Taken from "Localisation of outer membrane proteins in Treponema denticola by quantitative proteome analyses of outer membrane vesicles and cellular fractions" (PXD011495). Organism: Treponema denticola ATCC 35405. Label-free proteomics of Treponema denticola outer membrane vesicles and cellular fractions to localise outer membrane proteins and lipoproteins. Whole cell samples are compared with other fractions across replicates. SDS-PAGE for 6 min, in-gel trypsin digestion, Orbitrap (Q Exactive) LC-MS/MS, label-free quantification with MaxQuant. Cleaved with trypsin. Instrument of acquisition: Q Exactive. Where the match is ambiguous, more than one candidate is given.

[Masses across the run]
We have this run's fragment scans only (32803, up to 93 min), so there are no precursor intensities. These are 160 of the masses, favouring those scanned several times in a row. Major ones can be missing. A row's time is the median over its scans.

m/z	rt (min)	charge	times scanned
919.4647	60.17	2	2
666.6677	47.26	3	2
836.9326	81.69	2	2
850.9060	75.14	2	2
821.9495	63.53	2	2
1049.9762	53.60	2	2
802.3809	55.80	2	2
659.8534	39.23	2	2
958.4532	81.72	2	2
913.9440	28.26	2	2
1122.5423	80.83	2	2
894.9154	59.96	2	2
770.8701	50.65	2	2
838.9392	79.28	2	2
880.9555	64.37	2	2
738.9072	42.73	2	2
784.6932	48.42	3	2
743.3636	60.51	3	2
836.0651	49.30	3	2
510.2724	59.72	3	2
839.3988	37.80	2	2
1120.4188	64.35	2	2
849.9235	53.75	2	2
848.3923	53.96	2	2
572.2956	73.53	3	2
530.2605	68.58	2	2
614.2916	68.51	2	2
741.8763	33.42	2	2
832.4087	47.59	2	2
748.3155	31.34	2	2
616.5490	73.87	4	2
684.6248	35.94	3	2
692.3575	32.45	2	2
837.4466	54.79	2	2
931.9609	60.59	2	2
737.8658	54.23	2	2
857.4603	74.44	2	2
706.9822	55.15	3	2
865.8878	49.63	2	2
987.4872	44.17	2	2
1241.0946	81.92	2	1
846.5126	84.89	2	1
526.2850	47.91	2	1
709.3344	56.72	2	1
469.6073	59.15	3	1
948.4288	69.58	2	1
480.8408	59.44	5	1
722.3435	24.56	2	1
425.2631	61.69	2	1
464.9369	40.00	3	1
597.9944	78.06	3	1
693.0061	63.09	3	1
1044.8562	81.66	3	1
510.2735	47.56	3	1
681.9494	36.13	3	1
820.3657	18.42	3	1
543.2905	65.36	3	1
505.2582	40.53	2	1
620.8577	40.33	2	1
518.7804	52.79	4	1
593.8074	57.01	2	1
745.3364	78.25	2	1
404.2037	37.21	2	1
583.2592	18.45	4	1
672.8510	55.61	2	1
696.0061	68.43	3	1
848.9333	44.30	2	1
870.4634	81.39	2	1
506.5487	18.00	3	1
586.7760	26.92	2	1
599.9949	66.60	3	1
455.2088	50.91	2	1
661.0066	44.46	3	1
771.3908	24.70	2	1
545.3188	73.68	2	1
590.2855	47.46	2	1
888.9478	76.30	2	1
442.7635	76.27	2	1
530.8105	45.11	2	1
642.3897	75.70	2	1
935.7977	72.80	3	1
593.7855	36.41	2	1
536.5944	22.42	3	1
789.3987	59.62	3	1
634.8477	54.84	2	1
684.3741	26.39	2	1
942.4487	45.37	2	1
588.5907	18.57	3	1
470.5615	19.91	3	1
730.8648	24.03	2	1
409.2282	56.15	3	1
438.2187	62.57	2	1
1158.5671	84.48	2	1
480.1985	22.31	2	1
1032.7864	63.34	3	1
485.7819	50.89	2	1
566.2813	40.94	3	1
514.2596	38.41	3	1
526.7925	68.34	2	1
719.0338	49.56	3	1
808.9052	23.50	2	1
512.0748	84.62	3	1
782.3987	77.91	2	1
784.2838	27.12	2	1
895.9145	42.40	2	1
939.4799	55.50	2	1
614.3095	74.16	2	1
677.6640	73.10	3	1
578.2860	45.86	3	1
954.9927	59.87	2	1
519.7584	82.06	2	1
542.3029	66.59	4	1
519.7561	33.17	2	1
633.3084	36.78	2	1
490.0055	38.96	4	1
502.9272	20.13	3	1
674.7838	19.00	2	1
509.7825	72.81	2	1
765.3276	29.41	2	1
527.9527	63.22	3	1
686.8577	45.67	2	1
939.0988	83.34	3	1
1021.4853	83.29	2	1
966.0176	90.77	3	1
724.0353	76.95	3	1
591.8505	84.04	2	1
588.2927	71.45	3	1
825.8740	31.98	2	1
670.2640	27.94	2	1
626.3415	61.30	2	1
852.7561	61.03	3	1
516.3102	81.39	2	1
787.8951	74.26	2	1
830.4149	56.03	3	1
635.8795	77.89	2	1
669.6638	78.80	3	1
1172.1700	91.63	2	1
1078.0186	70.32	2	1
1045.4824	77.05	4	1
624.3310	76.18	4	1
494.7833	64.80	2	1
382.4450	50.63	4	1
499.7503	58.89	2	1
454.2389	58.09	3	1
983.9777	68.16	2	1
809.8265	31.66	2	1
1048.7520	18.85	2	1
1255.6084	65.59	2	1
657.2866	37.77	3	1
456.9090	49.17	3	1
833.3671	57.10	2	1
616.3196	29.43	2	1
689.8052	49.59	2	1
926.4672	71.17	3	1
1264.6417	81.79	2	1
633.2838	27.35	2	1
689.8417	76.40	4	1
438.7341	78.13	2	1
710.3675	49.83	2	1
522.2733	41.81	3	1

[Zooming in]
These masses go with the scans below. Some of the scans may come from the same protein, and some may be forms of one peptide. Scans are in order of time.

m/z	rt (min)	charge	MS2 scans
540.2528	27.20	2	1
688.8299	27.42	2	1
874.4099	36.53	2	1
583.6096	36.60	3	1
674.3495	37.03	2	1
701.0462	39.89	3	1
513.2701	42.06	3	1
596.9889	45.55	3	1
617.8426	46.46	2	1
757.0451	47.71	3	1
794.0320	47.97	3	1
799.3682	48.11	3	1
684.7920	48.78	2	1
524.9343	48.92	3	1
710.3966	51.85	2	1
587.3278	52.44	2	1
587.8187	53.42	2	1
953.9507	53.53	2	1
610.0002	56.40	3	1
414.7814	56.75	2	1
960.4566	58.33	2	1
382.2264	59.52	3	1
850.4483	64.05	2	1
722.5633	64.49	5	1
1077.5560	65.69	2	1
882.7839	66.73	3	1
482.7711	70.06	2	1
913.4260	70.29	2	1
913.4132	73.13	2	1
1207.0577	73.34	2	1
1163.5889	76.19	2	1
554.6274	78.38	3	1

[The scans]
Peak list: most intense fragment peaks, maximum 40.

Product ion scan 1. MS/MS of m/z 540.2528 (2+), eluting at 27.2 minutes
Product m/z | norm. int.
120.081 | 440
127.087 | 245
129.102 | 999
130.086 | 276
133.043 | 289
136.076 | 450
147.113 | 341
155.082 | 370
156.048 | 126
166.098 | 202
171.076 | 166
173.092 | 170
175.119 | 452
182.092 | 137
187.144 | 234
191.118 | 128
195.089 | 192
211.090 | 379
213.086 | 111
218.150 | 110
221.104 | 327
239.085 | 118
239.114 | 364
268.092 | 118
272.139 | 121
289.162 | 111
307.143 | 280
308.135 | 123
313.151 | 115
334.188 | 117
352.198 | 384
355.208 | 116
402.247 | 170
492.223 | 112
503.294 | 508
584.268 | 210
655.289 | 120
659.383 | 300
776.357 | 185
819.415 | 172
Best candidate: unidentified

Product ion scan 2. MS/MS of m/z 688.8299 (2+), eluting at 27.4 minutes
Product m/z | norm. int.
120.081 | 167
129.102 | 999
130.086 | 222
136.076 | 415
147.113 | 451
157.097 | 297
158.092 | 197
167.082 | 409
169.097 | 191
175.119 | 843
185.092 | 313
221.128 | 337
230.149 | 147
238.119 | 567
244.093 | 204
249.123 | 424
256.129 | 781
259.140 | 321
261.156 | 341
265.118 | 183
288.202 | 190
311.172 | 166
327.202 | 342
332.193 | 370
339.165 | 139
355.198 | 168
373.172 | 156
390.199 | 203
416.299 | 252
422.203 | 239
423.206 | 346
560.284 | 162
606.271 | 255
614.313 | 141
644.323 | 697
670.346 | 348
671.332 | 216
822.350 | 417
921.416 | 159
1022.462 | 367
Best candidate: PSAVTVSESENEK (prob. 0.99)
Source protein: RNA-binding protein KhpA (khpA, Q73PB7)
Interpreted peaks: {"147.113": "y1+", "390.199": "y3+", "606.271": "y5+", "822.350": "y7+", "921.416": "y8+", "1022.462": "y9+", "185.092": "b2+", "256.129": "b3+", "355.198": "b4+", "129.102": "y1-H2O+", "130.086": "y1-NH3+", "373.172": "y3-NH3+", "167.082": "b2-H2O+", "238.119": "b3-H2O+", "157.097": "a2+", "327.202": "a4+"}

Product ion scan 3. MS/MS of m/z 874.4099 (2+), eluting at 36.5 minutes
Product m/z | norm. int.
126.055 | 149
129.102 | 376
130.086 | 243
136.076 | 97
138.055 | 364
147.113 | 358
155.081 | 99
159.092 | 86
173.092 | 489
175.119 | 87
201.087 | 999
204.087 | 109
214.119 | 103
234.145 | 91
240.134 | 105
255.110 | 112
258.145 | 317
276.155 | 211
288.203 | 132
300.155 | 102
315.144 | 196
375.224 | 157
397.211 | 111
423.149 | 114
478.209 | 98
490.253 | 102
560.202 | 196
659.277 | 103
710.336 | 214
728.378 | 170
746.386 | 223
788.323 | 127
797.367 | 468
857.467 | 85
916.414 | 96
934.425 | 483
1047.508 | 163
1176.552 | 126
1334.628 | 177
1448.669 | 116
Best candidate: AEVNGTEIHSGYDVEK (prob. 0.99)
Source protein: Lipoprotein, putative (TDE_1246, Q73NA9)
Interpreted peaks: {"147.113": "y1+", "276.155": "y2+", "375.224": "y3+", "490.253": "y4+", "710.336": "y6+", "797.367": "y7+", "934.425": "y8+", "1047.508": "y9+", "1176.552": "y10+", "1334.628": "y12+", "1448.669": "y13+", "201.087": "b2+", "300.155": "b3+", "129.102": "y1-H2O+", "130.086": "y1-NH3+", "258.145": "y2-H2O+", "916.414": "y8-H2O+", "173.092": "a2+", "214.119": "VN internal", "423.149": "SGYD internal", "136.076": "immonium Y"}

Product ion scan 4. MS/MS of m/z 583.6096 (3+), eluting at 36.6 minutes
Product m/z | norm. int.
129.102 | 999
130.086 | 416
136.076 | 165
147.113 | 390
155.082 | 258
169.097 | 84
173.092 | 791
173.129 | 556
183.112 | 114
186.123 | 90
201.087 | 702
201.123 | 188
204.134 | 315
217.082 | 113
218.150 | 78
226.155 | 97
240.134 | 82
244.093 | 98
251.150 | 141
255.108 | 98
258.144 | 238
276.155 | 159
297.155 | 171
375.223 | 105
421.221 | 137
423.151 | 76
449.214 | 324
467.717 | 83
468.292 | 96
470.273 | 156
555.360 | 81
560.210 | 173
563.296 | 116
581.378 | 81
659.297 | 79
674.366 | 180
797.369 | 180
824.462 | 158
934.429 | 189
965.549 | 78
Best candidate: AEVNGTEIHSGYDVEK isolated at M+1 (prob. 0.90)
Source protein: Lipoprotein, putative (TDE_1246, Q73NA9)
Interpreted peaks: {"147.113": "y1+", "276.155": "y2+", "375.223": "y3+", "797.369": "y7+", "934.429": "y8+", "467.717": "y8++", "201.087": "b2+", "129.102": "y1-H2O+", "130.086": "y1-NH3+", "258.144": "y2-H2O+", "659.297": "y12-NH3++", "173.092": "a2+", "251.150": "IH internal", "423.151": "SGYD internal", "136.076": "immonium Y"}

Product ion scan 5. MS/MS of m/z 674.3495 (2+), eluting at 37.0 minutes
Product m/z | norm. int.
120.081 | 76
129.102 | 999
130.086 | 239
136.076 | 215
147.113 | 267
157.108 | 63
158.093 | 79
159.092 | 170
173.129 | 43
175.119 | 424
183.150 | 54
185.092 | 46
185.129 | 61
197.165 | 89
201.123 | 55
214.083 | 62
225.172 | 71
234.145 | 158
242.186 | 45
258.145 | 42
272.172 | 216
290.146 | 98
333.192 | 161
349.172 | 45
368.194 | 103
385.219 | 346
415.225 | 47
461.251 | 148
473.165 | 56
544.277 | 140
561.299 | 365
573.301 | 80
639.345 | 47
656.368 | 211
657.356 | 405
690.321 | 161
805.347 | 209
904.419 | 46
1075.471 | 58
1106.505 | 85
Best candidate: KITTVN[+0.9840]GGDGAWK (prob. 0.99)
Source protein: Lipoprotein, putative (TDE_1246, Q73NA9)
Interpreted peaks: {"147.113": "y1+", "333.192": "y2+", "461.251": "y4+", "690.321": "y7+", "805.347": "y8+", "904.419": "y9+", "1106.505": "y11+", "242.186": "b2+", "129.102": "y1-H2O+", "130.086": "y1-NH3+", "159.092": "immonium W"}

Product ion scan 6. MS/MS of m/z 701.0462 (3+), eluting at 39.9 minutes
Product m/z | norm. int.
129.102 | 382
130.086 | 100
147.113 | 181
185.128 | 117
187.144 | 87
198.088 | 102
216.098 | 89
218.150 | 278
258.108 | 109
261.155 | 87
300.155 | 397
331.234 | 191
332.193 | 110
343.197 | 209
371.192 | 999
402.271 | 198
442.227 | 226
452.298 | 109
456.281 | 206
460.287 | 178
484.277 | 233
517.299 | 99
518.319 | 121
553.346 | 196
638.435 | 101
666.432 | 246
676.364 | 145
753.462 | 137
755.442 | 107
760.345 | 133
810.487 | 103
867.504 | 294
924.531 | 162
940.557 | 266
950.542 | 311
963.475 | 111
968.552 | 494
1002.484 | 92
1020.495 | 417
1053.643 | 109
Best candidate: RPVVTISGGTIGGTETDKANK (prob. 0.99)
Source protein: Lipoprotein, putative (TDE_1246, Q73NA9)
Interpreted peaks: {"147.113": "y1+", "261.155": "y2+", "332.193": "y3+", "460.287": "y4+", "676.364": "y6+", "963.475": "y9+", "1020.495": "y10+", "452.298": "b4+", "553.346": "b5+", "666.432": "b6+", "753.462": "b7+", "810.487": "b8+", "867.504": "b9+", "968.552": "b10+", "129.102": "y1-H2O+", "130.086": "y1-NH3+", "1002.484": "y10-H2O+", "950.542": "b10-H2O+", "638.435": "a6+", "940.557": "a10+", "198.088": "GGT-H2O internal", "216.098": "GGT internal"}

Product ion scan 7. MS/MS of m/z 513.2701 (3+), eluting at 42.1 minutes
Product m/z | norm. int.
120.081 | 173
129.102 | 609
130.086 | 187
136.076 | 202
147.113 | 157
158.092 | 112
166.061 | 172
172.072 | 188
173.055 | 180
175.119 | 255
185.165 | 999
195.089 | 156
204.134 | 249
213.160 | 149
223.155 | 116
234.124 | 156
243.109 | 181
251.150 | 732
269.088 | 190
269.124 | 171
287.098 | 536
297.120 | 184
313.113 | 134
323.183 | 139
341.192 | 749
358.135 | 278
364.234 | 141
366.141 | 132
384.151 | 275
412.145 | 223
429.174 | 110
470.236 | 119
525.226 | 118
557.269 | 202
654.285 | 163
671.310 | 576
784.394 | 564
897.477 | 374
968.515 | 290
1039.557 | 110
Best candidate: VLDGNAALLNSEHGK (prob. 0.99)
Source protein: Lipoprotein, putative (TDE_1246, Q73NA9)
Interpreted peaks: {"147.113": "y1+", "204.134": "y2+", "341.192": "y3+", "470.236": "y4+", "557.269": "y5+", "671.310": "y6+", "784.394": "y7+", "897.477": "y8+", "968.515": "y9+", "1039.557": "y10+", "213.160": "b2+", "129.102": "y1-H2O+", "130.086": "y1-NH3+", "323.183": "y3-H2O+", "654.285": "y6-NH3+", "185.165": "a2+", "172.072": "GN internal", "173.055": "DG internal", "195.089": "HG internal", "243.109": "GNA internal", "287.098": "DGN internal", "358.135": "DGNA internal"}

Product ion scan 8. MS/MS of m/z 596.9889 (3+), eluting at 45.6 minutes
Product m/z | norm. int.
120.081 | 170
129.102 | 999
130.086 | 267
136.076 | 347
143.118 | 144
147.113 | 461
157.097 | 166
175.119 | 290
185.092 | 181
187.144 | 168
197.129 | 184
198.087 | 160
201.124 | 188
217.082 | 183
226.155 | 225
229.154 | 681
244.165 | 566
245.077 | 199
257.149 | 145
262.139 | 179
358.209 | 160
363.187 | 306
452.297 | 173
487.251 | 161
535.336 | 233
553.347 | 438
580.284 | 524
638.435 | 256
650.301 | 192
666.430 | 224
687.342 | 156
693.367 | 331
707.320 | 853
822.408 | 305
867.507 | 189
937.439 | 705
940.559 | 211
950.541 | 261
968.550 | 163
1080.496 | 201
Best candidate: RPVVTISGGTIGGTETDK isolated at M+1 (prob. 0.99)
Source protein: Lipoprotein, putative (TDE_1246, Q73NA9)
Interpreted peaks: {"147.113": "y1+", "262.139": "y2+", "363.187": "y3+", "650.301": "y6+", "707.320": "y7+", "452.297": "b4+", "553.347": "b5+", "666.430": "b6+", "867.507": "b9+", "968.550": "b10+", "129.102": "y1-H2O+", "130.086": "y1-NH3+", "535.336": "b5-H2O+", "950.541": "b10-H2O+", "638.435": "a6+", "940.559": "a10+"}

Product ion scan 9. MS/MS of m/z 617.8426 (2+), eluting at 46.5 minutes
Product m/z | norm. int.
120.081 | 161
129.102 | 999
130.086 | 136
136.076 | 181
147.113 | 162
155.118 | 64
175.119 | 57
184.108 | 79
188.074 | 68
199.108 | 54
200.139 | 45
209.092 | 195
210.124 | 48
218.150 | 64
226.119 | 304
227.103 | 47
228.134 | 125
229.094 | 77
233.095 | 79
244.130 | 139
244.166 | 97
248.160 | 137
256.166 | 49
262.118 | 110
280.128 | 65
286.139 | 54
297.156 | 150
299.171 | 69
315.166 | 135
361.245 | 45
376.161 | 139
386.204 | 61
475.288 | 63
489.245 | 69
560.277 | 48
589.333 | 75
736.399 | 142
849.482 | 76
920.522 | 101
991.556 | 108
Best candidate: DKAAIFNNITK (prob. 0.99)
Source protein: Lipoprotein, putative (TDE_1246, Q73NA9)
Interpreted peaks: {"147.113": "y1+", "248.160": "y2+", "361.245": "y3+", "475.288": "y4+", "589.333": "y5+", "736.399": "y6+", "849.482": "y7+", "920.522": "y8+", "991.556": "y9+", "244.130": "b2+", "315.166": "b3+", "386.204": "b4+", "129.102": "y1-H2O+", "130.086": "y1-NH3+", "226.119": "b2-H2O+", "227.103": "b2-NH3+", "297.156": "b3-H2O+", "200.139": "KA internal", "228.134": "NI internal", "229.094": "NN internal", "256.166": "AAI internal", "262.118": "FN internal", "376.161": "FNN internal", "489.245": "IFNN internal", "120.081": "immonium F"}

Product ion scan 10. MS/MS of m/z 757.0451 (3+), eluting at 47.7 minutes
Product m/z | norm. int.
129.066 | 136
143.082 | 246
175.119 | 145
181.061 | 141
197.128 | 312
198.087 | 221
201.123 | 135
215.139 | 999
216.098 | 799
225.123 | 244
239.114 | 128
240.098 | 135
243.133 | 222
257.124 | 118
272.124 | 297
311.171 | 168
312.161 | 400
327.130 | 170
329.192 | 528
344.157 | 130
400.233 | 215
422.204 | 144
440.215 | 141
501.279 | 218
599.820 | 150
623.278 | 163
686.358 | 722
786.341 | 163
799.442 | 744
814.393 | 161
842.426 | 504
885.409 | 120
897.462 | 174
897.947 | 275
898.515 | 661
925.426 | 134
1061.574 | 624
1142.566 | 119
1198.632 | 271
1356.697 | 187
Best candidate: ELSQQPTEGTHYVLGQTAPGR (prob. 0.99)
Source protein: Lipoprotein, putative (TDE_1246, Q73NA9)
Interpreted peaks: {"175.119": "y1+", "329.192": "y3+", "400.233": "y4+", "501.279": "y5+", "686.358": "y7+", "799.442": "y8+", "898.515": "y9+", "1061.574": "y10+", "1198.632": "y11+", "599.820": "y11++", "1356.697": "y13+", "842.426": "y16++", "243.133": "b2+", "897.947": "y17-NH3++", "225.123": "b2-H2O+", "440.215": "b4-H2O+", "215.139": "a2+", "198.087": "SQ-H2O internal", "201.123": "LS internal", "216.098": "SQ internal", "239.114": "TH internal", "257.124": "QQ internal", "344.157": "SQQ internal", "623.278": "PTEGTH internal"}

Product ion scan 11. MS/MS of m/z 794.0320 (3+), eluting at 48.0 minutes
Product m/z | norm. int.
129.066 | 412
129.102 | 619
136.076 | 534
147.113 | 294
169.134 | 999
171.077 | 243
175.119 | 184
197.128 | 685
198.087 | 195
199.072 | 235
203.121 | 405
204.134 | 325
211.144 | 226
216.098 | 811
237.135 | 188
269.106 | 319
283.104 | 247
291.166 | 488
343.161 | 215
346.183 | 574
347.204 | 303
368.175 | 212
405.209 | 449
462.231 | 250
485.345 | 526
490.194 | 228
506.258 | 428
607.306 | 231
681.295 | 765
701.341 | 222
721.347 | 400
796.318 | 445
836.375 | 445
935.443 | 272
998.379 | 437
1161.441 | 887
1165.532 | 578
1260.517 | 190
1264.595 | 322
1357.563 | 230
Best candidate: TNQGNYGIMHVTEVDNTTNSGK (prob. 0.99)
Source protein: Lipoprotein, putative (TDE_1246, Q73NA9)
Interpreted peaks: {"147.113": "y1+", "204.134": "y2+", "291.166": "y3+", "405.209": "y4+", "506.258": "y5+", "607.306": "y6+", "721.347": "y7+", "836.375": "y8+", "935.443": "y9+", "1165.532": "y11+", "1264.595": "y12+", "216.098": "b2+", "129.102": "y1-H2O+", "198.087": "b2-H2O+", "199.072": "b2-NH3+", "368.175": "MHV internal", "136.076": "immonium Y"}
Probably mixed in: MVPVYSDDGYDGNR (2+), giving y1+ 175.119, y3+ 346.183, y6+ 681.295, y7+ 796.318, y9+ 998.379, y10+ 1161.441, y11+ 1260.517, y12+ 1357.563

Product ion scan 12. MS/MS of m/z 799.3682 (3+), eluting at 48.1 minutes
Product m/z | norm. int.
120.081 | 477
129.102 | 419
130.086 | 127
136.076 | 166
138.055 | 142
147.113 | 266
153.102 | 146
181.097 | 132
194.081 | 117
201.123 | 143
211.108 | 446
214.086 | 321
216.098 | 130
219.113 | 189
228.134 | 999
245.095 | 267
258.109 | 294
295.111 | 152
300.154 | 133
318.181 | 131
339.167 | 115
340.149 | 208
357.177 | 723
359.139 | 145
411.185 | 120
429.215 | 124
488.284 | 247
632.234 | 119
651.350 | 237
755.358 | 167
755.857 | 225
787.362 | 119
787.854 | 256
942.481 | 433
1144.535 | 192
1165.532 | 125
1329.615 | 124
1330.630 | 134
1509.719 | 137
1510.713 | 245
Compared with scan 11, this peptide measures about 16.01 Da heavier. The peaks in common include scan 11's b2+, y1+ and y11+.
Best candidate: TNQGNYGIM[+15.9949]HVTEVDNTTNSGK (prob. 0.60) or anything else (prob. 0.40)
Source protein: Lipoprotein, putative (TDE_1246, Q73NA9), if the peptide is right
Interpreted peaks: {"147.113": "y1+", "1165.532": "y11+", "216.098": "b2+", "129.102": "y1-H2O+", "130.086": "y1-NH3+", "136.076": "immonium Y"}

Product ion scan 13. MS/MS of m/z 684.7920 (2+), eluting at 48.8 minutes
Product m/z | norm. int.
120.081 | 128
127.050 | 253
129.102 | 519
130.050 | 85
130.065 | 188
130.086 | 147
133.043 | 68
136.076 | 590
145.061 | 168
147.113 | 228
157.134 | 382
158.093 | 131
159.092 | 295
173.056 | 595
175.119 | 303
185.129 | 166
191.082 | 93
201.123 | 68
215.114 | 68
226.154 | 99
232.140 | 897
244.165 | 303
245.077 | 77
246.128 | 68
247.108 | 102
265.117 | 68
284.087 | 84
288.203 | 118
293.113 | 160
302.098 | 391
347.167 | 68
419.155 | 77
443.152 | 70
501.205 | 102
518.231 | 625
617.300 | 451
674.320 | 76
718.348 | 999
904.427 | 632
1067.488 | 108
Best candidate: GDEYWTVGNDGR (prob. 0.99)
Source protein: Lipoprotein, putative (TDE_1246, Q73NA9)
Interpreted peaks: {"175.119": "y1+", "232.140": "y2+", "347.167": "y3+", "518.231": "y5+", "617.300": "y6+", "718.348": "y7+", "904.427": "y8+", "1067.488": "y9+", "173.056": "b2+", "302.098": "b3+", "158.093": "y1-NH3+", "215.114": "y2-NH3+", "501.205": "y5-NH3+", "284.087": "b3-H2O+", "145.061": "a2+", "201.123": "TV internal", "245.077": "DE internal", "265.117": "EY-CO internal", "293.113": "EY internal", "136.076": "immonium Y", "159.092": "immonium W"}

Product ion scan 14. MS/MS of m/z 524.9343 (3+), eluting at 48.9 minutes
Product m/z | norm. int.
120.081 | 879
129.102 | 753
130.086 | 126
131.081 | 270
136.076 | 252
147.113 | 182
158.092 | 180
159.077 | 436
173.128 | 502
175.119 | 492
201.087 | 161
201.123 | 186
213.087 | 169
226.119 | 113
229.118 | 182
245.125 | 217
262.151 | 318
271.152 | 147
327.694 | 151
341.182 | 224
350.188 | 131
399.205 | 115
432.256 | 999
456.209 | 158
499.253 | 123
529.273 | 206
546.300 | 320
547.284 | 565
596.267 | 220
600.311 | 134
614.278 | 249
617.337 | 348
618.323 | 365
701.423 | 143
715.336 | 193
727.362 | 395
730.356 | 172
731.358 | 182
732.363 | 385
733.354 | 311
Best candidate: TGPDKDILDAN[+0.9840]GLSR (prob. 0.85) or anything else (prob. 0.15)
Source protein: Lipoprotein, putative (TDE_1246, Q73NA9)
Interpreted peaks: {"175.119": "y1+", "262.151": "y2+", "432.256": "y4+", "547.284": "y5+", "618.323": "y6+", "733.354": "y7+", "159.077": "b2+", "499.253": "b5+", "614.278": "b6+", "727.362": "b7+", "158.092": "y1-NH3+", "245.125": "y2-NH3+", "529.273": "y5-H2O+", "600.311": "y6-H2O+", "715.336": "y7-H2O+", "596.267": "b6-H2O+", "131.081": "a2+", "173.128": "LS-CO internal", "201.123": "LS internal", "213.087": "PD internal", "229.118": "DI internal", "341.182": "PDK internal", "456.209": "PDKD internal"}

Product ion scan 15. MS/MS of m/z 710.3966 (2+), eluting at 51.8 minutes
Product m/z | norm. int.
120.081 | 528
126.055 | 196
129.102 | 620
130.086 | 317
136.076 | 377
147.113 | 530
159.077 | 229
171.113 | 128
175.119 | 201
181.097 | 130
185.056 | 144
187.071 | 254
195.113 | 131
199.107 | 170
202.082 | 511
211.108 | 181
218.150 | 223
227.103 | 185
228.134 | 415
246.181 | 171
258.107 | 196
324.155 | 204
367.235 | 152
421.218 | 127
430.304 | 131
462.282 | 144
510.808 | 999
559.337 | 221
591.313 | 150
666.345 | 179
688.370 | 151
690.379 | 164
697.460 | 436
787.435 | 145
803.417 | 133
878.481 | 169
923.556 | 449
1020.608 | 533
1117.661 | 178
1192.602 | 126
Best candidate: SNTPPPEPAVVLAK (prob. 0.99)
Source protein: Lipoprotein, putative (TDE_1246, Q73NA9)
Interpreted peaks: {"147.113": "y1+", "218.150": "y2+", "430.304": "y4+", "697.460": "y7+", "923.556": "y9+", "462.282": "y9++", "1020.608": "y10+", "510.808": "y10++", "1117.661": "y11+", "559.337": "y11++", "202.082": "b2+", "129.102": "y1-H2O+", "130.086": "y1-NH3+", "185.056": "b2-NH3+", "171.113": "AV internal", "181.097": "TP-H2O internal", "195.113": "PP internal", "199.107": "TP internal", "227.103": "PE internal", "324.155": "PPE internal", "367.235": "PAVV internal", "591.313": "PPEPAV internal"}

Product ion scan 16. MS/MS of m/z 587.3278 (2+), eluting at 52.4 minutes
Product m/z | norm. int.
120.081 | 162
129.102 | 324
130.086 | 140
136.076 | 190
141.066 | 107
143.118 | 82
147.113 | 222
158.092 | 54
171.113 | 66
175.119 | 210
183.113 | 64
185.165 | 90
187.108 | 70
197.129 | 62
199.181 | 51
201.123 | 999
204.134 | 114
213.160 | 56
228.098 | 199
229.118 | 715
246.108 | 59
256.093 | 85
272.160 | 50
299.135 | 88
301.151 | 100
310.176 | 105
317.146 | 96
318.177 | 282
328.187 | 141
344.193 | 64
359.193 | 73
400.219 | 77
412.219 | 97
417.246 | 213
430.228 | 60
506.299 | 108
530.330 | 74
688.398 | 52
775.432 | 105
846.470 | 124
Best candidate: DLVASSAIVNGK (prob. 0.99)
Source protein: Lipoprotein, putative (TDE_1246, Q73NA9)
Interpreted peaks: {"147.113": "y1+", "204.134": "y2+", "318.177": "y3+", "417.246": "y4+", "530.330": "y5+", "688.398": "y7+", "775.432": "y8+", "846.470": "y9+", "229.118": "b2+", "328.187": "b3+", "129.102": "y1-H2O+", "130.086": "y1-NH3+", "187.108": "y2-NH3+", "301.151": "y3-NH3+", "400.219": "y4-NH3+", "310.176": "b3-H2O+", "201.123": "a2+", "143.118": "VA-CO internal", "171.113": "VA internal", "185.165": "LV-CO internal", "213.160": "LV internal", "228.098": "ASS-H2O internal", "246.108": "ASS internal", "272.160": "SAI internal", "317.146": "ASSA internal", "359.193": "SSAI internal"}

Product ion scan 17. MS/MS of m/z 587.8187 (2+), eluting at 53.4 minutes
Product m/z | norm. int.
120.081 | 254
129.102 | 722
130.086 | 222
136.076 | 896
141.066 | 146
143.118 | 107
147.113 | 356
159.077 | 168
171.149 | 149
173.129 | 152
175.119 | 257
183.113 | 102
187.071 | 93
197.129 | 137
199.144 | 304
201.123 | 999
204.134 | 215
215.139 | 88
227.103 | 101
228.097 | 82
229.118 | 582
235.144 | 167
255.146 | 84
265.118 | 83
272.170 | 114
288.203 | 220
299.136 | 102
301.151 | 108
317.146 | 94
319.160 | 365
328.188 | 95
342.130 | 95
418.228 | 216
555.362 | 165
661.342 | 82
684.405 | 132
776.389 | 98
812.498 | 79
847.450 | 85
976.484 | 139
Compared with scan 16, the neutral mass is about 0.98 Da heavier. The peaks in common include scan 16's b2+, b3+, y1+ and y2+. Shifted by that mass: that scan's y3+ to 319.160, y4+ to 418.228, y9+ to 847.450.
Best candidate: DLVASSAIVN[+0.9840]GK (prob. 0.99)
Source protein: Lipoprotein, putative (TDE_1246, Q73NA9)
Interpreted peaks: {"147.113": "y1+", "204.134": "y2+", "319.160": "y3+", "418.228": "y4+", "847.450": "y9+", "229.118": "b2+", "328.188": "b3+", "129.102": "y1-H2O+", "130.086": "y1-NH3+", "301.151": "y3-H2O+", "201.123": "a2+", "317.146": "ASSA internal"}

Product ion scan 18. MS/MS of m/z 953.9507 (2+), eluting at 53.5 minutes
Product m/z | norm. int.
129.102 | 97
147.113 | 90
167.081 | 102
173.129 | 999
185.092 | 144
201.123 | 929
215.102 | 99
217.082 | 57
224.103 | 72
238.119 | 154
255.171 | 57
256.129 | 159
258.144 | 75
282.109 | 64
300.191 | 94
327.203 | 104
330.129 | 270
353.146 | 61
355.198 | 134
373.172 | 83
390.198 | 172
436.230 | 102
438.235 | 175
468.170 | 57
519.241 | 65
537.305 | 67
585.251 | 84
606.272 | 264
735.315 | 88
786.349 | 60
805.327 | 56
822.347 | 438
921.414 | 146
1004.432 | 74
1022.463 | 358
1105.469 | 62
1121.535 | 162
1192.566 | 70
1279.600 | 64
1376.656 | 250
Best candidate: SLVDDPSAVTVSESENEK isolated at M+1 (prob. 0.99)
Source protein: RNA-binding protein KhpA (khpA, Q73PB7)
Interpreted peaks: {"147.113": "y1+", "390.198": "y3+", "519.241": "y4+", "606.272": "y5+", "735.315": "y6+", "822.347": "y7+", "921.414": "y8+", "1022.463": "y9+", "1121.535": "y10+", "1192.566": "y11+", "1279.600": "y12+", "1376.656": "y13+", "201.123": "b2+", "300.191": "b3+", "129.102": "y1-H2O+", "258.144": "y2-H2O+", "373.172": "y3-NH3+", "805.327": "y7-NH3+", "173.129": "a2+", "167.081": "PS-H2O internal", "185.092": "PS internal", "215.102": "VD internal", "217.082": "SE internal", "238.119": "PSA-H2O internal", "256.129": "PSA internal", "330.129": "VDD internal", "355.198": "PSAV internal"}

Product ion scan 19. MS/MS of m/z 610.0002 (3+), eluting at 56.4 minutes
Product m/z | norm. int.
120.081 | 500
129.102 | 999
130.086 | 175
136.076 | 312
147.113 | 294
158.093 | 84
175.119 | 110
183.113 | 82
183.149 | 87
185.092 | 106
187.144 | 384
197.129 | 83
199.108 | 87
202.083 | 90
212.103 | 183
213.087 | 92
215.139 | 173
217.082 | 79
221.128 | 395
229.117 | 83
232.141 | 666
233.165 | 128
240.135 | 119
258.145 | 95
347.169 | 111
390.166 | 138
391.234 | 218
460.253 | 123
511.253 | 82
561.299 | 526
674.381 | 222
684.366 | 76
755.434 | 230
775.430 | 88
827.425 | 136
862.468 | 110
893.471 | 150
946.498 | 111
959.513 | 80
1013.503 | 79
Best candidate: KVVEIADPNSTITIDGR (prob. 0.99)
Source protein: Lipoprotein, putative (TDE_1246, Q73NA9)
Interpreted peaks: {"175.119": "y1+", "232.141": "y2+", "347.169": "y3+", "460.253": "y4+", "561.299": "y5+", "674.381": "y6+", "775.430": "y7+", "862.468": "y8+", "755.434": "b7+", "827.425": "b16++", "158.093": "y1-NH3+"}

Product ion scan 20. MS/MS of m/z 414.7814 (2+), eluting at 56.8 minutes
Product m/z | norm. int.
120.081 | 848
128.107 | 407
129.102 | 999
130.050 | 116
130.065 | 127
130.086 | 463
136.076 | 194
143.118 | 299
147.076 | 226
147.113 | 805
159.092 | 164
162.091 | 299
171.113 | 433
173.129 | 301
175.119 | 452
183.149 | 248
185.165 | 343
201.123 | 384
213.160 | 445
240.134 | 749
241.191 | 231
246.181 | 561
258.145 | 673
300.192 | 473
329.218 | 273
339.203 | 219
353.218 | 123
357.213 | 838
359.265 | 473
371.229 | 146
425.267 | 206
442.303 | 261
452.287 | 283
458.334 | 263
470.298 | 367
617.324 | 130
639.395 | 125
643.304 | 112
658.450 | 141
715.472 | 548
Best candidate: IGSLVLVK (prob. 0.98)
Source protein: P-type Zn(2+) transporter (cadA, Q73MX2)
Interpreted peaks: {"147.113": "y1+", "246.181": "y2+", "359.265": "y3+", "458.334": "y4+", "658.450": "y6+", "715.472": "y7+", "171.113": "b2+", "258.145": "b3+", "371.229": "b4+", "470.298": "b5+", "129.102": "y1-H2O+", "130.086": "y1-NH3+", "240.134": "b3-H2O+", "353.218": "b4-H2O+", "452.287": "b5-H2O+", "143.118": "a2+", "442.303": "a5+", "173.129": "SL-CO internal", "185.165": "LV-CO internal", "201.123": "SL internal", "213.160": "LV internal", "300.192": "SLV internal", "357.213": "GSLV internal"}

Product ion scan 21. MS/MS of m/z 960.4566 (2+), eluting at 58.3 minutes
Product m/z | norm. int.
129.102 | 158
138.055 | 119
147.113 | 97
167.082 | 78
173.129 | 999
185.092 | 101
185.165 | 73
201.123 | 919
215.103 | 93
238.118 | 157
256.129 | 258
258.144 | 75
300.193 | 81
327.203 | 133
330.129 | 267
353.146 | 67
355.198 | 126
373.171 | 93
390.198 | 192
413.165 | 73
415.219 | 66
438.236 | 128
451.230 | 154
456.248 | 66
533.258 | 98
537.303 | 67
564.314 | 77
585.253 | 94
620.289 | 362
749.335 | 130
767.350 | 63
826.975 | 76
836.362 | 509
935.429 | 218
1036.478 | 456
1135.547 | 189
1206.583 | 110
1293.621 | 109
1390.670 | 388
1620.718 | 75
Best candidate: SLVDDPSAVTVSESE[+14.0157]NEK (prob. 0.90)
Source protein: RNA-binding protein KhpA (khpA, Q73PB7)
Interpreted peaks: {"147.113": "y1+", "390.198": "y3+", "533.258": "y4+", "620.289": "y5+", "749.335": "y6+", "836.362": "y7+", "935.429": "y8+", "1036.478": "y9+", "1135.547": "y10+", "1206.583": "y11+", "1293.621": "y12+", "1390.670": "y13+", "1620.718": "y15+", "201.123": "b2+", "300.193": "b3+", "415.219": "b4+", "129.102": "y1-H2O+", "258.144": "y2-H2O+", "373.171": "y3-NH3+", "767.350": "b8-H2O+", "173.129": "a2+", "167.082": "PS-H2O internal", "185.092": "PS internal", "215.103": "VD internal", "238.118": "PSA-H2O internal", "256.129": "PSA internal", "330.129": "VDD internal", "355.198": "PSAV internal", "456.248": "PSAVT internal"}

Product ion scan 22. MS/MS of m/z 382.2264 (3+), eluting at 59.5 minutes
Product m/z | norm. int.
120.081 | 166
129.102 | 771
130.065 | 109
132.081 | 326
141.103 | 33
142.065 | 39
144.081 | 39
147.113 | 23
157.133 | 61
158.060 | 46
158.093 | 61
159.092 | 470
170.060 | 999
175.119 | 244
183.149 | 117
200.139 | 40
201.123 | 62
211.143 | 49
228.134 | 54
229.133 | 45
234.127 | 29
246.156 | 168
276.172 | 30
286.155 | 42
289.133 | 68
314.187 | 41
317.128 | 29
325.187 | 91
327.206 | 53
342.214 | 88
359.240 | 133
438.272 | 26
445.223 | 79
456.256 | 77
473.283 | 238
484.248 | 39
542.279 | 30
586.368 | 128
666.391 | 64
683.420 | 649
Best candidate: WFKPLNLAR (prob. 0.99)
Source protein: Lipoprotein, putative (TDE_1246, Q73NA9)
Interpreted peaks: {"175.119": "y1+", "246.156": "y2+", "359.240": "y3+", "473.283": "y4+", "586.368": "y5+", "683.420": "y6+", "342.214": "y6++", "158.093": "y1-NH3+", "456.256": "y4-NH3+", "666.391": "y6-NH3+", "445.223": "b3-NH3+", "542.279": "b4-NH3+", "183.149": "PL-CO internal", "200.139": "LN-CO internal", "211.143": "PL internal", "228.134": "LN internal", "276.172": "FK internal", "325.187": "PLN internal", "438.272": "PLNL internal", "120.081": "immonium F", "159.092": "immonium W"}

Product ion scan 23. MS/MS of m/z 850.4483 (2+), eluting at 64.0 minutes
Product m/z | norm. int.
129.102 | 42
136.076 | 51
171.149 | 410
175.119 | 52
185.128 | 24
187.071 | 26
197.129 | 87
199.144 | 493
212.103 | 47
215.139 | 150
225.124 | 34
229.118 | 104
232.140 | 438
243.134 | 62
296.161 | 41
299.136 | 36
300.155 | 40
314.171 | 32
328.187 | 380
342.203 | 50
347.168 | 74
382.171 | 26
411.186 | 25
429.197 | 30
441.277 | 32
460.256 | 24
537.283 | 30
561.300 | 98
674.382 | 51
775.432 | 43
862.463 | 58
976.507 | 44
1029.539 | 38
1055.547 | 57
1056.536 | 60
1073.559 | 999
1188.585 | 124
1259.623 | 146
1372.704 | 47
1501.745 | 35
Relative to scan 19, this peptide measures about 128.10 Da lighter. Recurring here: scan 19's y1+, y2+, y3+, y4+, y5+, y6+, y7+ and y8+.
Best candidate: VVEIADPNSTITIDGR (prob. 0.99)
Source protein: Lipoprotein, putative (TDE_1246, Q73NA9)
Interpreted peaks: {"175.119": "y1+", "232.140": "y2+", "347.168": "y3+", "460.256": "y4+", "561.300": "y5+", "674.382": "y6+", "775.432": "y7+", "862.463": "y8+", "976.507": "y9+", "1073.559": "y10+", "537.283": "y10++", "1188.585": "y11+", "1259.623": "y12+", "1372.704": "y13+", "1501.745": "y14+", "199.144": "b2+", "328.187": "b3+", "1055.547": "y10-H2O+", "1056.536": "y10-NH3+", "171.149": "a2+", "185.128": "IA internal", "187.071": "AD internal", "197.129": "TI-H2O internal", "212.103": "PN internal", "215.139": "TI internal", "225.124": "EI-H2O internal", "229.118": "VE internal", "243.134": "EI internal", "296.161": "EIA-H2O internal", "299.136": "PNS internal", "300.155": "IAD internal", "314.171": "EIA internal", "342.203": "VEI internal", "429.197": "EIAD internal"}

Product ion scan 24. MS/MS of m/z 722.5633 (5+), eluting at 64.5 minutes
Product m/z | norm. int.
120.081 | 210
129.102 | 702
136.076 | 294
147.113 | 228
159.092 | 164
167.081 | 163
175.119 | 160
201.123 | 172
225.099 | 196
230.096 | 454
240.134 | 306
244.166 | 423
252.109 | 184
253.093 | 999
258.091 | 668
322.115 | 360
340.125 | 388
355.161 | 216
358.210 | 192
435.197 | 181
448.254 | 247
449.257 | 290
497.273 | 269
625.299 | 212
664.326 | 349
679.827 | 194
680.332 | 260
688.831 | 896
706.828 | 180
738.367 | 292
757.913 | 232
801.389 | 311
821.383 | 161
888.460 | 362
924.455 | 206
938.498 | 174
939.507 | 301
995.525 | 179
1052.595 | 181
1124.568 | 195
Best candidate: DHSIGAVARPDEAGVPC[+57.0215]VSSSPEVHIMLTVHNPK isolated at M+2 (prob. 0.90)
Source protein: Lipoprotein, putative (TDE_1246, Q73NA9)
Interpreted peaks: {"147.113": "y1+", "244.166": "y2+", "358.210": "y3+", "939.507": "y8+", "1052.595": "y9+", "757.913": "y13++", "888.460": "y16++", "253.093": "b2+", "340.125": "b3+", "680.332": "b7+", "688.831": "b14++", "738.367": "b15++", "129.102": "y1-H2O+", "322.115": "b3-H2O+", "435.197": "b4-H2O+", "679.827": "b14-H2O++", "225.099": "a2+", "201.123": "SI internal", "230.096": "PC[+57.0215]-CO internal", "252.109": "HN internal", "258.091": "PC[+57.0215] internal"}

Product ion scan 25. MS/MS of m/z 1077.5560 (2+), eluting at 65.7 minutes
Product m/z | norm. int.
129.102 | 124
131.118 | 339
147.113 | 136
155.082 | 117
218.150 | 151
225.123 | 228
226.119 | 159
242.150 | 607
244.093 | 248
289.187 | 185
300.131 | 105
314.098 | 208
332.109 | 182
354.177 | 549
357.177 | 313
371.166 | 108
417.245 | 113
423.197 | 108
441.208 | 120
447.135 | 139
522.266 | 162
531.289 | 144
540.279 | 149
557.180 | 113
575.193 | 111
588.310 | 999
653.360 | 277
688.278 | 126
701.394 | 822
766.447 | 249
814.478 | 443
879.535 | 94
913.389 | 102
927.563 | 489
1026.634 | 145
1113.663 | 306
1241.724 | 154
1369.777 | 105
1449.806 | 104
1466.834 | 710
Best candidate: LQDSEDPGAQSVLIIGNQAAK (prob. 0.99)
Source protein: Lipoprotein, putative (TDE_1246, Q73NA9)
Interpreted peaks: {"147.113": "y1+", "218.150": "y2+", "289.187": "y3+", "417.245": "y4+", "531.289": "y5+", "588.310": "y6+", "701.394": "y7+", "814.478": "y8+", "927.563": "y9+", "1026.634": "y10+", "1113.663": "y11+", "1241.724": "y12+", "1369.777": "y14+", "1466.834": "y15+", "242.150": "b2+", "357.177": "b3+", "688.278": "b6+", "913.389": "b9+", "129.102": "y1-H2O+", "1449.806": "y15-NH3+", "225.123": "b2-NH3+", "155.082": "PG internal", "226.119": "PGA internal", "244.093": "QD internal", "300.131": "GNQ internal", "314.098": "DSE-H2O internal", "332.109": "DSE internal", "354.177": "PGAQ internal", "371.166": "GNQA internal", "441.208": "PGAQS internal", "447.135": "DSED internal", "540.279": "PGAQSV internal"}

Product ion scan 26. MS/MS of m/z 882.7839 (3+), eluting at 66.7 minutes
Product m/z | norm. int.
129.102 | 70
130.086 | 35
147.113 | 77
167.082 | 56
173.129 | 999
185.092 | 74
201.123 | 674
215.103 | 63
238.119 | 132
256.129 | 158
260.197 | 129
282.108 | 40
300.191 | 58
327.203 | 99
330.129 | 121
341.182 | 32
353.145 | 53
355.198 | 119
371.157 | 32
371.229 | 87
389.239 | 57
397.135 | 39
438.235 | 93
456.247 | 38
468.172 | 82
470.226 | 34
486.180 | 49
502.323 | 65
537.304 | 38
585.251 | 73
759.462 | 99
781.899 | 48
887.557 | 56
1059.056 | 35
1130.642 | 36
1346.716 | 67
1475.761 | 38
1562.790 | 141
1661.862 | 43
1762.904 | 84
Against scan 21, this peptide measures about 726.43 Da heavier. Recurring here: scan 21's b2+, b3+ and y1+. Shifted by that mass: that scan's y5+ to 1346.716 (y12+ here), y6+ to 1475.761 (y13+ here), y7+ to 1562.790 (y14+ here), y8+ to 1661.862 (y15+ here), y9+ to 1762.904 (y16+ here).
Best candidate: SLVDDPSAVTVSESENEKGTVIELK (prob. 0.99)
Source protein: RNA-binding protein KhpA (khpA, Q73PB7)
Interpreted peaks: {"147.113": "y1+", "260.197": "y2+", "389.239": "y3+", "502.323": "y4+", "759.462": "y7+", "887.557": "y8+", "1130.642": "y10+", "1346.716": "y12+", "1475.761": "y13+", "1562.790": "y14+", "781.899": "y14++", "1661.862": "y15+", "1762.904": "y16+", "1059.056": "y20++", "201.123": "b2+", "300.191": "b3+", "129.102": "y1-H2O+", "130.086": "y1-NH3+", "371.229": "y3-H2O+", "173.129": "a2+", "167.082": "PS-H2O internal", "185.092": "PS internal", "215.103": "VD internal", "238.119": "PSA-H2O internal", "256.129": "PSA internal", "330.129": "VDD internal", "355.198": "PSAV internal", "371.157": "DPSA internal", "456.247": "PSAVT internal"}

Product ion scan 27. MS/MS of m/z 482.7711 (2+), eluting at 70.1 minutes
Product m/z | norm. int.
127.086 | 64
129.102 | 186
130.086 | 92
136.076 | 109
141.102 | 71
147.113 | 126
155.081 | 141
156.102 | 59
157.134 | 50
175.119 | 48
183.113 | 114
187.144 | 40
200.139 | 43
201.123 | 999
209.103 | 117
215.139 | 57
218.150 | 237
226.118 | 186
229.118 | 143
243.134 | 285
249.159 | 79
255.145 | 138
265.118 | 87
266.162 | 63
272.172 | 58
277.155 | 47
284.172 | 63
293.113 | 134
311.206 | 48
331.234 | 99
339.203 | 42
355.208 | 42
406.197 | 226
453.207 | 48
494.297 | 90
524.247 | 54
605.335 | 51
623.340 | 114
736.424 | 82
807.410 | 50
Best candidate: DLIEYIAK (prob. 0.99)
Source protein: RNA-binding protein KhpA (khpA, Q73PB7)
Interpreted peaks: {"147.113": "y1+", "218.150": "y2+", "331.234": "y3+", "494.297": "y4+", "623.340": "y5+", "736.424": "y6+", "229.118": "b2+", "129.102": "y1-H2O+", "130.086": "y1-NH3+", "200.139": "y2-H2O+", "605.335": "y5-H2O+", "201.123": "a2+", "215.139": "IE-CO internal", "243.134": "IE internal", "249.159": "YI-CO internal", "265.118": "EY-CO internal", "277.155": "YI internal", "293.113": "EY internal", "406.197": "IEY internal", "136.076": "immonium Y"}

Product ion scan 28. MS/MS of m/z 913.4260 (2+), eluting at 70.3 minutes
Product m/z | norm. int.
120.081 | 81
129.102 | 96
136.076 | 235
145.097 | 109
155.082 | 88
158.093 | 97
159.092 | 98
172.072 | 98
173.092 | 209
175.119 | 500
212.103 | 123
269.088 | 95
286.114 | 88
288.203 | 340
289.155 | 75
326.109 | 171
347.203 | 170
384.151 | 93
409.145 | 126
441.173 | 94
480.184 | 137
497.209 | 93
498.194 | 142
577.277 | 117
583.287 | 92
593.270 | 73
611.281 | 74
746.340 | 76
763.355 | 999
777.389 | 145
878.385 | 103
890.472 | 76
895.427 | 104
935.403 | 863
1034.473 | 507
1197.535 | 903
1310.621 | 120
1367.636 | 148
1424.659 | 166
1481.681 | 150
Best candidate: ATGNGGGIYVGDWC[+57.0215]ELR isolated at M+1 (prob. 0.98)
Source protein: Lipoprotein, putative (TDE_1246, Q73NA9)
Interpreted peaks: {"175.119": "y1+", "288.203": "y2+", "577.277": "y4+", "763.355": "y5+", "878.385": "y6+", "935.403": "y7+", "1034.473": "y8+", "1197.535": "y9+", "1310.621": "y10+", "1367.636": "y11+", "1424.659": "y12+", "1481.681": "y13+", "173.092": "b2+", "158.093": "y1-NH3+", "155.082": "b2-H2O+", "212.103": "b3-H2O+", "384.151": "b5-NH3+", "441.173": "b6-NH3+", "497.209": "b7-H2O+", "498.194": "b7-NH3+", "611.281": "b8-NH3+", "145.097": "a2+", "172.072": "GN internal", "286.114": "GNGG internal", "136.076": "immonium Y", "159.092": "immonium W"}

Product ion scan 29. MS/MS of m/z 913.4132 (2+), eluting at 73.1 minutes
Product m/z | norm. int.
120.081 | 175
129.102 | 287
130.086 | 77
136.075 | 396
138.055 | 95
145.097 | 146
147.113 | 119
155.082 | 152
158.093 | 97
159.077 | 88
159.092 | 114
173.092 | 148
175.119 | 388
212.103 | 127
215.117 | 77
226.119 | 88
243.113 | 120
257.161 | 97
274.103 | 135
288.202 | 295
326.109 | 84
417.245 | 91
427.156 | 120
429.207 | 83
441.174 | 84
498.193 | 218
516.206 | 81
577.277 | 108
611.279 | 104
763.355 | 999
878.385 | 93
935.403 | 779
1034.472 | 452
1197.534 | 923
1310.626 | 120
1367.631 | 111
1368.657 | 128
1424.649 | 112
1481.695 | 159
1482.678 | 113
Best candidate: ATGN[+0.9840]GGGIYVGDWC[+57.0215]ELR (prob. 0.98)
Source protein: Lipoprotein, putative (TDE_1246, Q73NA9)
Interpreted peaks: {"175.119": "y1+", "288.202": "y2+", "417.245": "y3+", "577.277": "y4+", "763.355": "y5+", "878.385": "y6+", "935.403": "y7+", "1034.472": "y8+", "1197.534": "y9+", "1310.626": "y10+", "1367.631": "y11+", "1424.649": "y12+", "1481.695": "y13+", "173.092": "b2+", "516.206": "b7+", "158.093": "y1-NH3+", "155.082": "b2-H2O+", "212.103": "b3-H2O+", "441.174": "b6-H2O+", "498.193": "b7-H2O+", "611.279": "b8-H2O+", "145.097": "a2+", "159.077": "TG internal", "274.103": "TGN[+0.9840] internal", "136.075": "immonium Y", "159.092": "immonium W"}

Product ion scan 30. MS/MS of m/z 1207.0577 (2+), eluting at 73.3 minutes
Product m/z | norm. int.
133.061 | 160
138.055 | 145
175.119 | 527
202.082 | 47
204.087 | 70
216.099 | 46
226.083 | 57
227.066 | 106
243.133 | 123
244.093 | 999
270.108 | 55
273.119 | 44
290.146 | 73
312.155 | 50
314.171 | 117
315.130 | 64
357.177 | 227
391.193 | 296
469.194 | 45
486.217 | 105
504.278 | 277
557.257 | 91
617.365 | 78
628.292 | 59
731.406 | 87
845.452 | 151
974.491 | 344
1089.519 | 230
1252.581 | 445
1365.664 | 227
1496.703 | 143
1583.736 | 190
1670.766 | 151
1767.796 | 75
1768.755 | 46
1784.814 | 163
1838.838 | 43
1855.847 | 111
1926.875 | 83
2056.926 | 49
Best candidate: DQIEAANSSMIYDENNIITDR isolated at M+1 (prob. 0.99)
Source protein: Lipoprotein, putative (TDE_1246, Q73NA9)
Interpreted peaks: {"175.119": "y1+", "290.146": "y2+", "391.193": "y3+", "504.278": "y4+", "617.365": "y5+", "731.406": "y6+", "845.452": "y7+", "974.491": "y8+", "1089.519": "y9+", "1252.581": "y10+", "1365.664": "y11+", "1496.703": "y12+", "1583.736": "y13+", "1670.766": "y14+", "1784.814": "y15+", "1855.847": "y16+", "1926.875": "y17+", "244.093": "b2+", "357.177": "b3+", "486.217": "b4+", "557.257": "b5+", "628.292": "b6+", "273.119": "y2-NH3+", "1767.796": "y15-NH3+", "1838.838": "y16-NH3+", "226.083": "b2-H2O+", "227.066": "b2-NH3+", "469.194": "b4-NH3+", "216.099": "a2+", "202.082": "NS internal", "243.133": "IE internal", "314.171": "IEA internal"}

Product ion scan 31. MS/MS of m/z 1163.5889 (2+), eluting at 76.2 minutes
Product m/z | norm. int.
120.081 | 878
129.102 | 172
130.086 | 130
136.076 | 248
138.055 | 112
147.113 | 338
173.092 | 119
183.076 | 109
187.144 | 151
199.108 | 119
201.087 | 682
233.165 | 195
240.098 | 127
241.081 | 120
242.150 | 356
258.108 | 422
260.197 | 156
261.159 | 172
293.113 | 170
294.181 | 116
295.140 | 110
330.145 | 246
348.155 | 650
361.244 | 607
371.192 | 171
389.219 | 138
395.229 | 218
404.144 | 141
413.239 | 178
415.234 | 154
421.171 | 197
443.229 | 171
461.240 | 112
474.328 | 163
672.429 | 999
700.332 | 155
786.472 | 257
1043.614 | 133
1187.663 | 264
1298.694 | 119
Best candidate: EAFLQEYEQGSGSLNPTITLK isolated at M+1 (prob. 0.99)
Source protein: Lipoprotein, putative (TDE_1246, Q73NA9)
Interpreted peaks: {"147.113": "y1+", "260.197": "y2+", "361.244": "y3+", "474.328": "y4+", "672.429": "y6+", "786.472": "y7+", "1043.614": "y10+", "1187.663": "y12+", "201.087": "b2+", "348.155": "b3+", "461.240": "b4+", "129.102": "y1-H2O+", "130.086": "y1-NH3+", "1298.694": "y13-NH3+", "183.076": "b2-H2O+", "330.145": "b3-H2O+", "443.229": "b4-H2O+", "700.332": "b6-H2O+", "173.092": "a2+", "199.108": "PT internal", "233.165": "FL-CO internal", "240.098": "QE-H2O internal", "242.150": "LQ internal", "258.108": "QE internal", "261.159": "FL internal", "293.113": "EY internal", "371.192": "LQE internal", "389.219": "FLQ internal", "413.239": "PTIT internal", "421.171": "QEY internal", "120.081": "immonium F", "136.076": "immonium Y"}

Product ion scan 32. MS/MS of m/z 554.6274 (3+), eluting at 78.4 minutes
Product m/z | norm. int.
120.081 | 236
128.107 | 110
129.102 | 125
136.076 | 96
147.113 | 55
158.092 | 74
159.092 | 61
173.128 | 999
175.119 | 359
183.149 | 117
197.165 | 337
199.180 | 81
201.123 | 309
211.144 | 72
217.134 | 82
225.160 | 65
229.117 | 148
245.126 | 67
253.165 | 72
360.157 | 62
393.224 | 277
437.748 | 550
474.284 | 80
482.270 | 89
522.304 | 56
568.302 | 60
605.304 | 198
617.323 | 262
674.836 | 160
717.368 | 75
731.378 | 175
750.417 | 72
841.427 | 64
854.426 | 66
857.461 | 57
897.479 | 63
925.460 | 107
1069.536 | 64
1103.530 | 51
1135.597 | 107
Best candidate: SIIDLMDLRPDFAR (prob. 0.99)
Source protein: P-type Zn(2+) transporter (cadA, Q73MX2)
Interpreted peaks: {"175.119": "y1+", "393.224": "y3+", "605.304": "y5+", "437.748": "y7++", "617.323": "y10++", "674.836": "y11++", "731.378": "y12++", "201.123": "b2+", "158.092": "y1-NH3+", "857.461": "y7-NH3+", "1103.530": "y9-NH3+", "173.128": "a2+", "229.117": "ID internal", "360.157": "DLM internal", "482.270": "DLRP internal", "120.081": "immonium F"}

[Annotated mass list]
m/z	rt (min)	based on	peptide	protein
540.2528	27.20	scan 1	unassigned	-
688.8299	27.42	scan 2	PSAVTVSESENEK	khpA
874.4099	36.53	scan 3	AEVNGTEIHSGYDVEK	Lipoprotein, putative (Q73NA9)
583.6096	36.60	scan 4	AEVNGTEIHSGYDVEK isolated at M+1	Lipoprotein, putative (Q73NA9)
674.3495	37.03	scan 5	KITTVN[+0.9840]GGDGAWK	Lipoprotein, putative (Q73NA9)
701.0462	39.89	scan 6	RPVVTISGGTIGGTETDKANK	Lipoprotein, putative (Q73NA9)
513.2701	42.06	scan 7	VLDGNAALLNSEHGK	Lipoprotein, putative (Q73NA9)
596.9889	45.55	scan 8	RPVVTISGGTIGGTETDK isolated at M+1	Lipoprotein, putative (Q73NA9)
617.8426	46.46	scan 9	DKAAIFNNITK	Lipoprotein, putative (Q73NA9)
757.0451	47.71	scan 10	ELSQQPTEGTHYVLGQTAPGR	Lipoprotein, putative (Q73NA9)
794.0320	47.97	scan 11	TNQGNYGIMHVTEVDNTTNSGK	Lipoprotein, putative (Q73NA9)
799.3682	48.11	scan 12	TNQGNYGIM[+15.9949]HVTEVDNTTNSGK (uncertain)	Lipoprotein, putative (Q73NA9), if the peptide is right
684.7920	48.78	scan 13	GDEYWTVGNDGR	Lipoprotein, putative (Q73NA9)
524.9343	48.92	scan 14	TGPDKDILDAN[+0.9840]GLSR	Lipoprotein, putative (Q73NA9)
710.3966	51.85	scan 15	SNTPPPEPAVVLAK	Lipoprotein, putative (Q73NA9)
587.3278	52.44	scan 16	DLVASSAIVNGK	Lipoprotein, putative (Q73NA9)
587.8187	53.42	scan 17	DLVASSAIVN[+0.9840]GK	Lipoprotein, putative (Q73NA9)
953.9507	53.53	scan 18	SLVDDPSAVTVSESENEK isolated at M+1	khpA
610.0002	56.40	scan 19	KVVEIADPNSTITIDGR	Lipoprotein, putative (Q73NA9)
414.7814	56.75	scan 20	IGSLVLVK	cadA
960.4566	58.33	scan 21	SLVDDPSAVTVSESE[+14.0157]NEK	khpA
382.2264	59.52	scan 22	WFKPLNLAR	Lipoprotein, putative (Q73NA9)
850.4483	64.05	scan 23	VVEIADPNSTITIDGR	Lipoprotein, putative (Q73NA9)
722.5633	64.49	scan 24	DHSIGAVARPDEAGVPC[+57.0215]VSSSPEVHIMLTVHNPK isolated at M+2	Lipoprotein, putative (Q73NA9)
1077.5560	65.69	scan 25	LQDSEDPGAQSVLIIGNQAAK	Lipoprotein, putative (Q73NA9)
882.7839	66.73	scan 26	SLVDDPSAVTVSESENEKGTVIELK	khpA
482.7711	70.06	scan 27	DLIEYIAK	khpA
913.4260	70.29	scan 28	ATGNGGGIYVGDWC[+57.0215]ELR isolated at M+1	Lipoprotein, putative (Q73NA9)
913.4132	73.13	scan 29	ATGN[+0.9840]GGGIYVGDWC[+57.0215]ELR	Lipoprotein, putative (Q73NA9)
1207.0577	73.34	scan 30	DQIEAANSSMIYDENNIITDR isolated at M+1	Lipoprotein, putative (Q73NA9)
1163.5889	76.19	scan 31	EAFLQEYEQGSGSLNPTITLK isolated at M+1	Lipoprotein, putative (Q73NA9)
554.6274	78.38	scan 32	SIIDLMDLRPDFAR	cadA

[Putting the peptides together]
- Scans 2, 18, 21, 26 and 27: 4 peptides of RNA-binding protein KhpA (khpA, Q73PB7). These scans cover residues 4-36 of its 77 residues.
- Scans 3, 4, 5, 6, 7, 8, 9, 10, 11, 13, 14, 15, 16, 17, 19, 22, 23, 24, 25, 28, 29, 30 and 31: 20 peptides of Lipoprotein, putative (TDE_1246, Q73NA9). These scans cover residues 46-79, 99-119, 126-146, 163-176, 195-206, 323-338, 389-401, 405-421, 444-458, 553-611, 672-686, 693-704, 708-739, 751-772 and 828-836 of its 842 residues. Scan 12 may belong here too.
- Scans 20 and 32: 2 peptides of P-type Zn(2+) transporter (cadA, Q73MX2). These scans cover residues 112-125 and 143-150 of its 643 residues.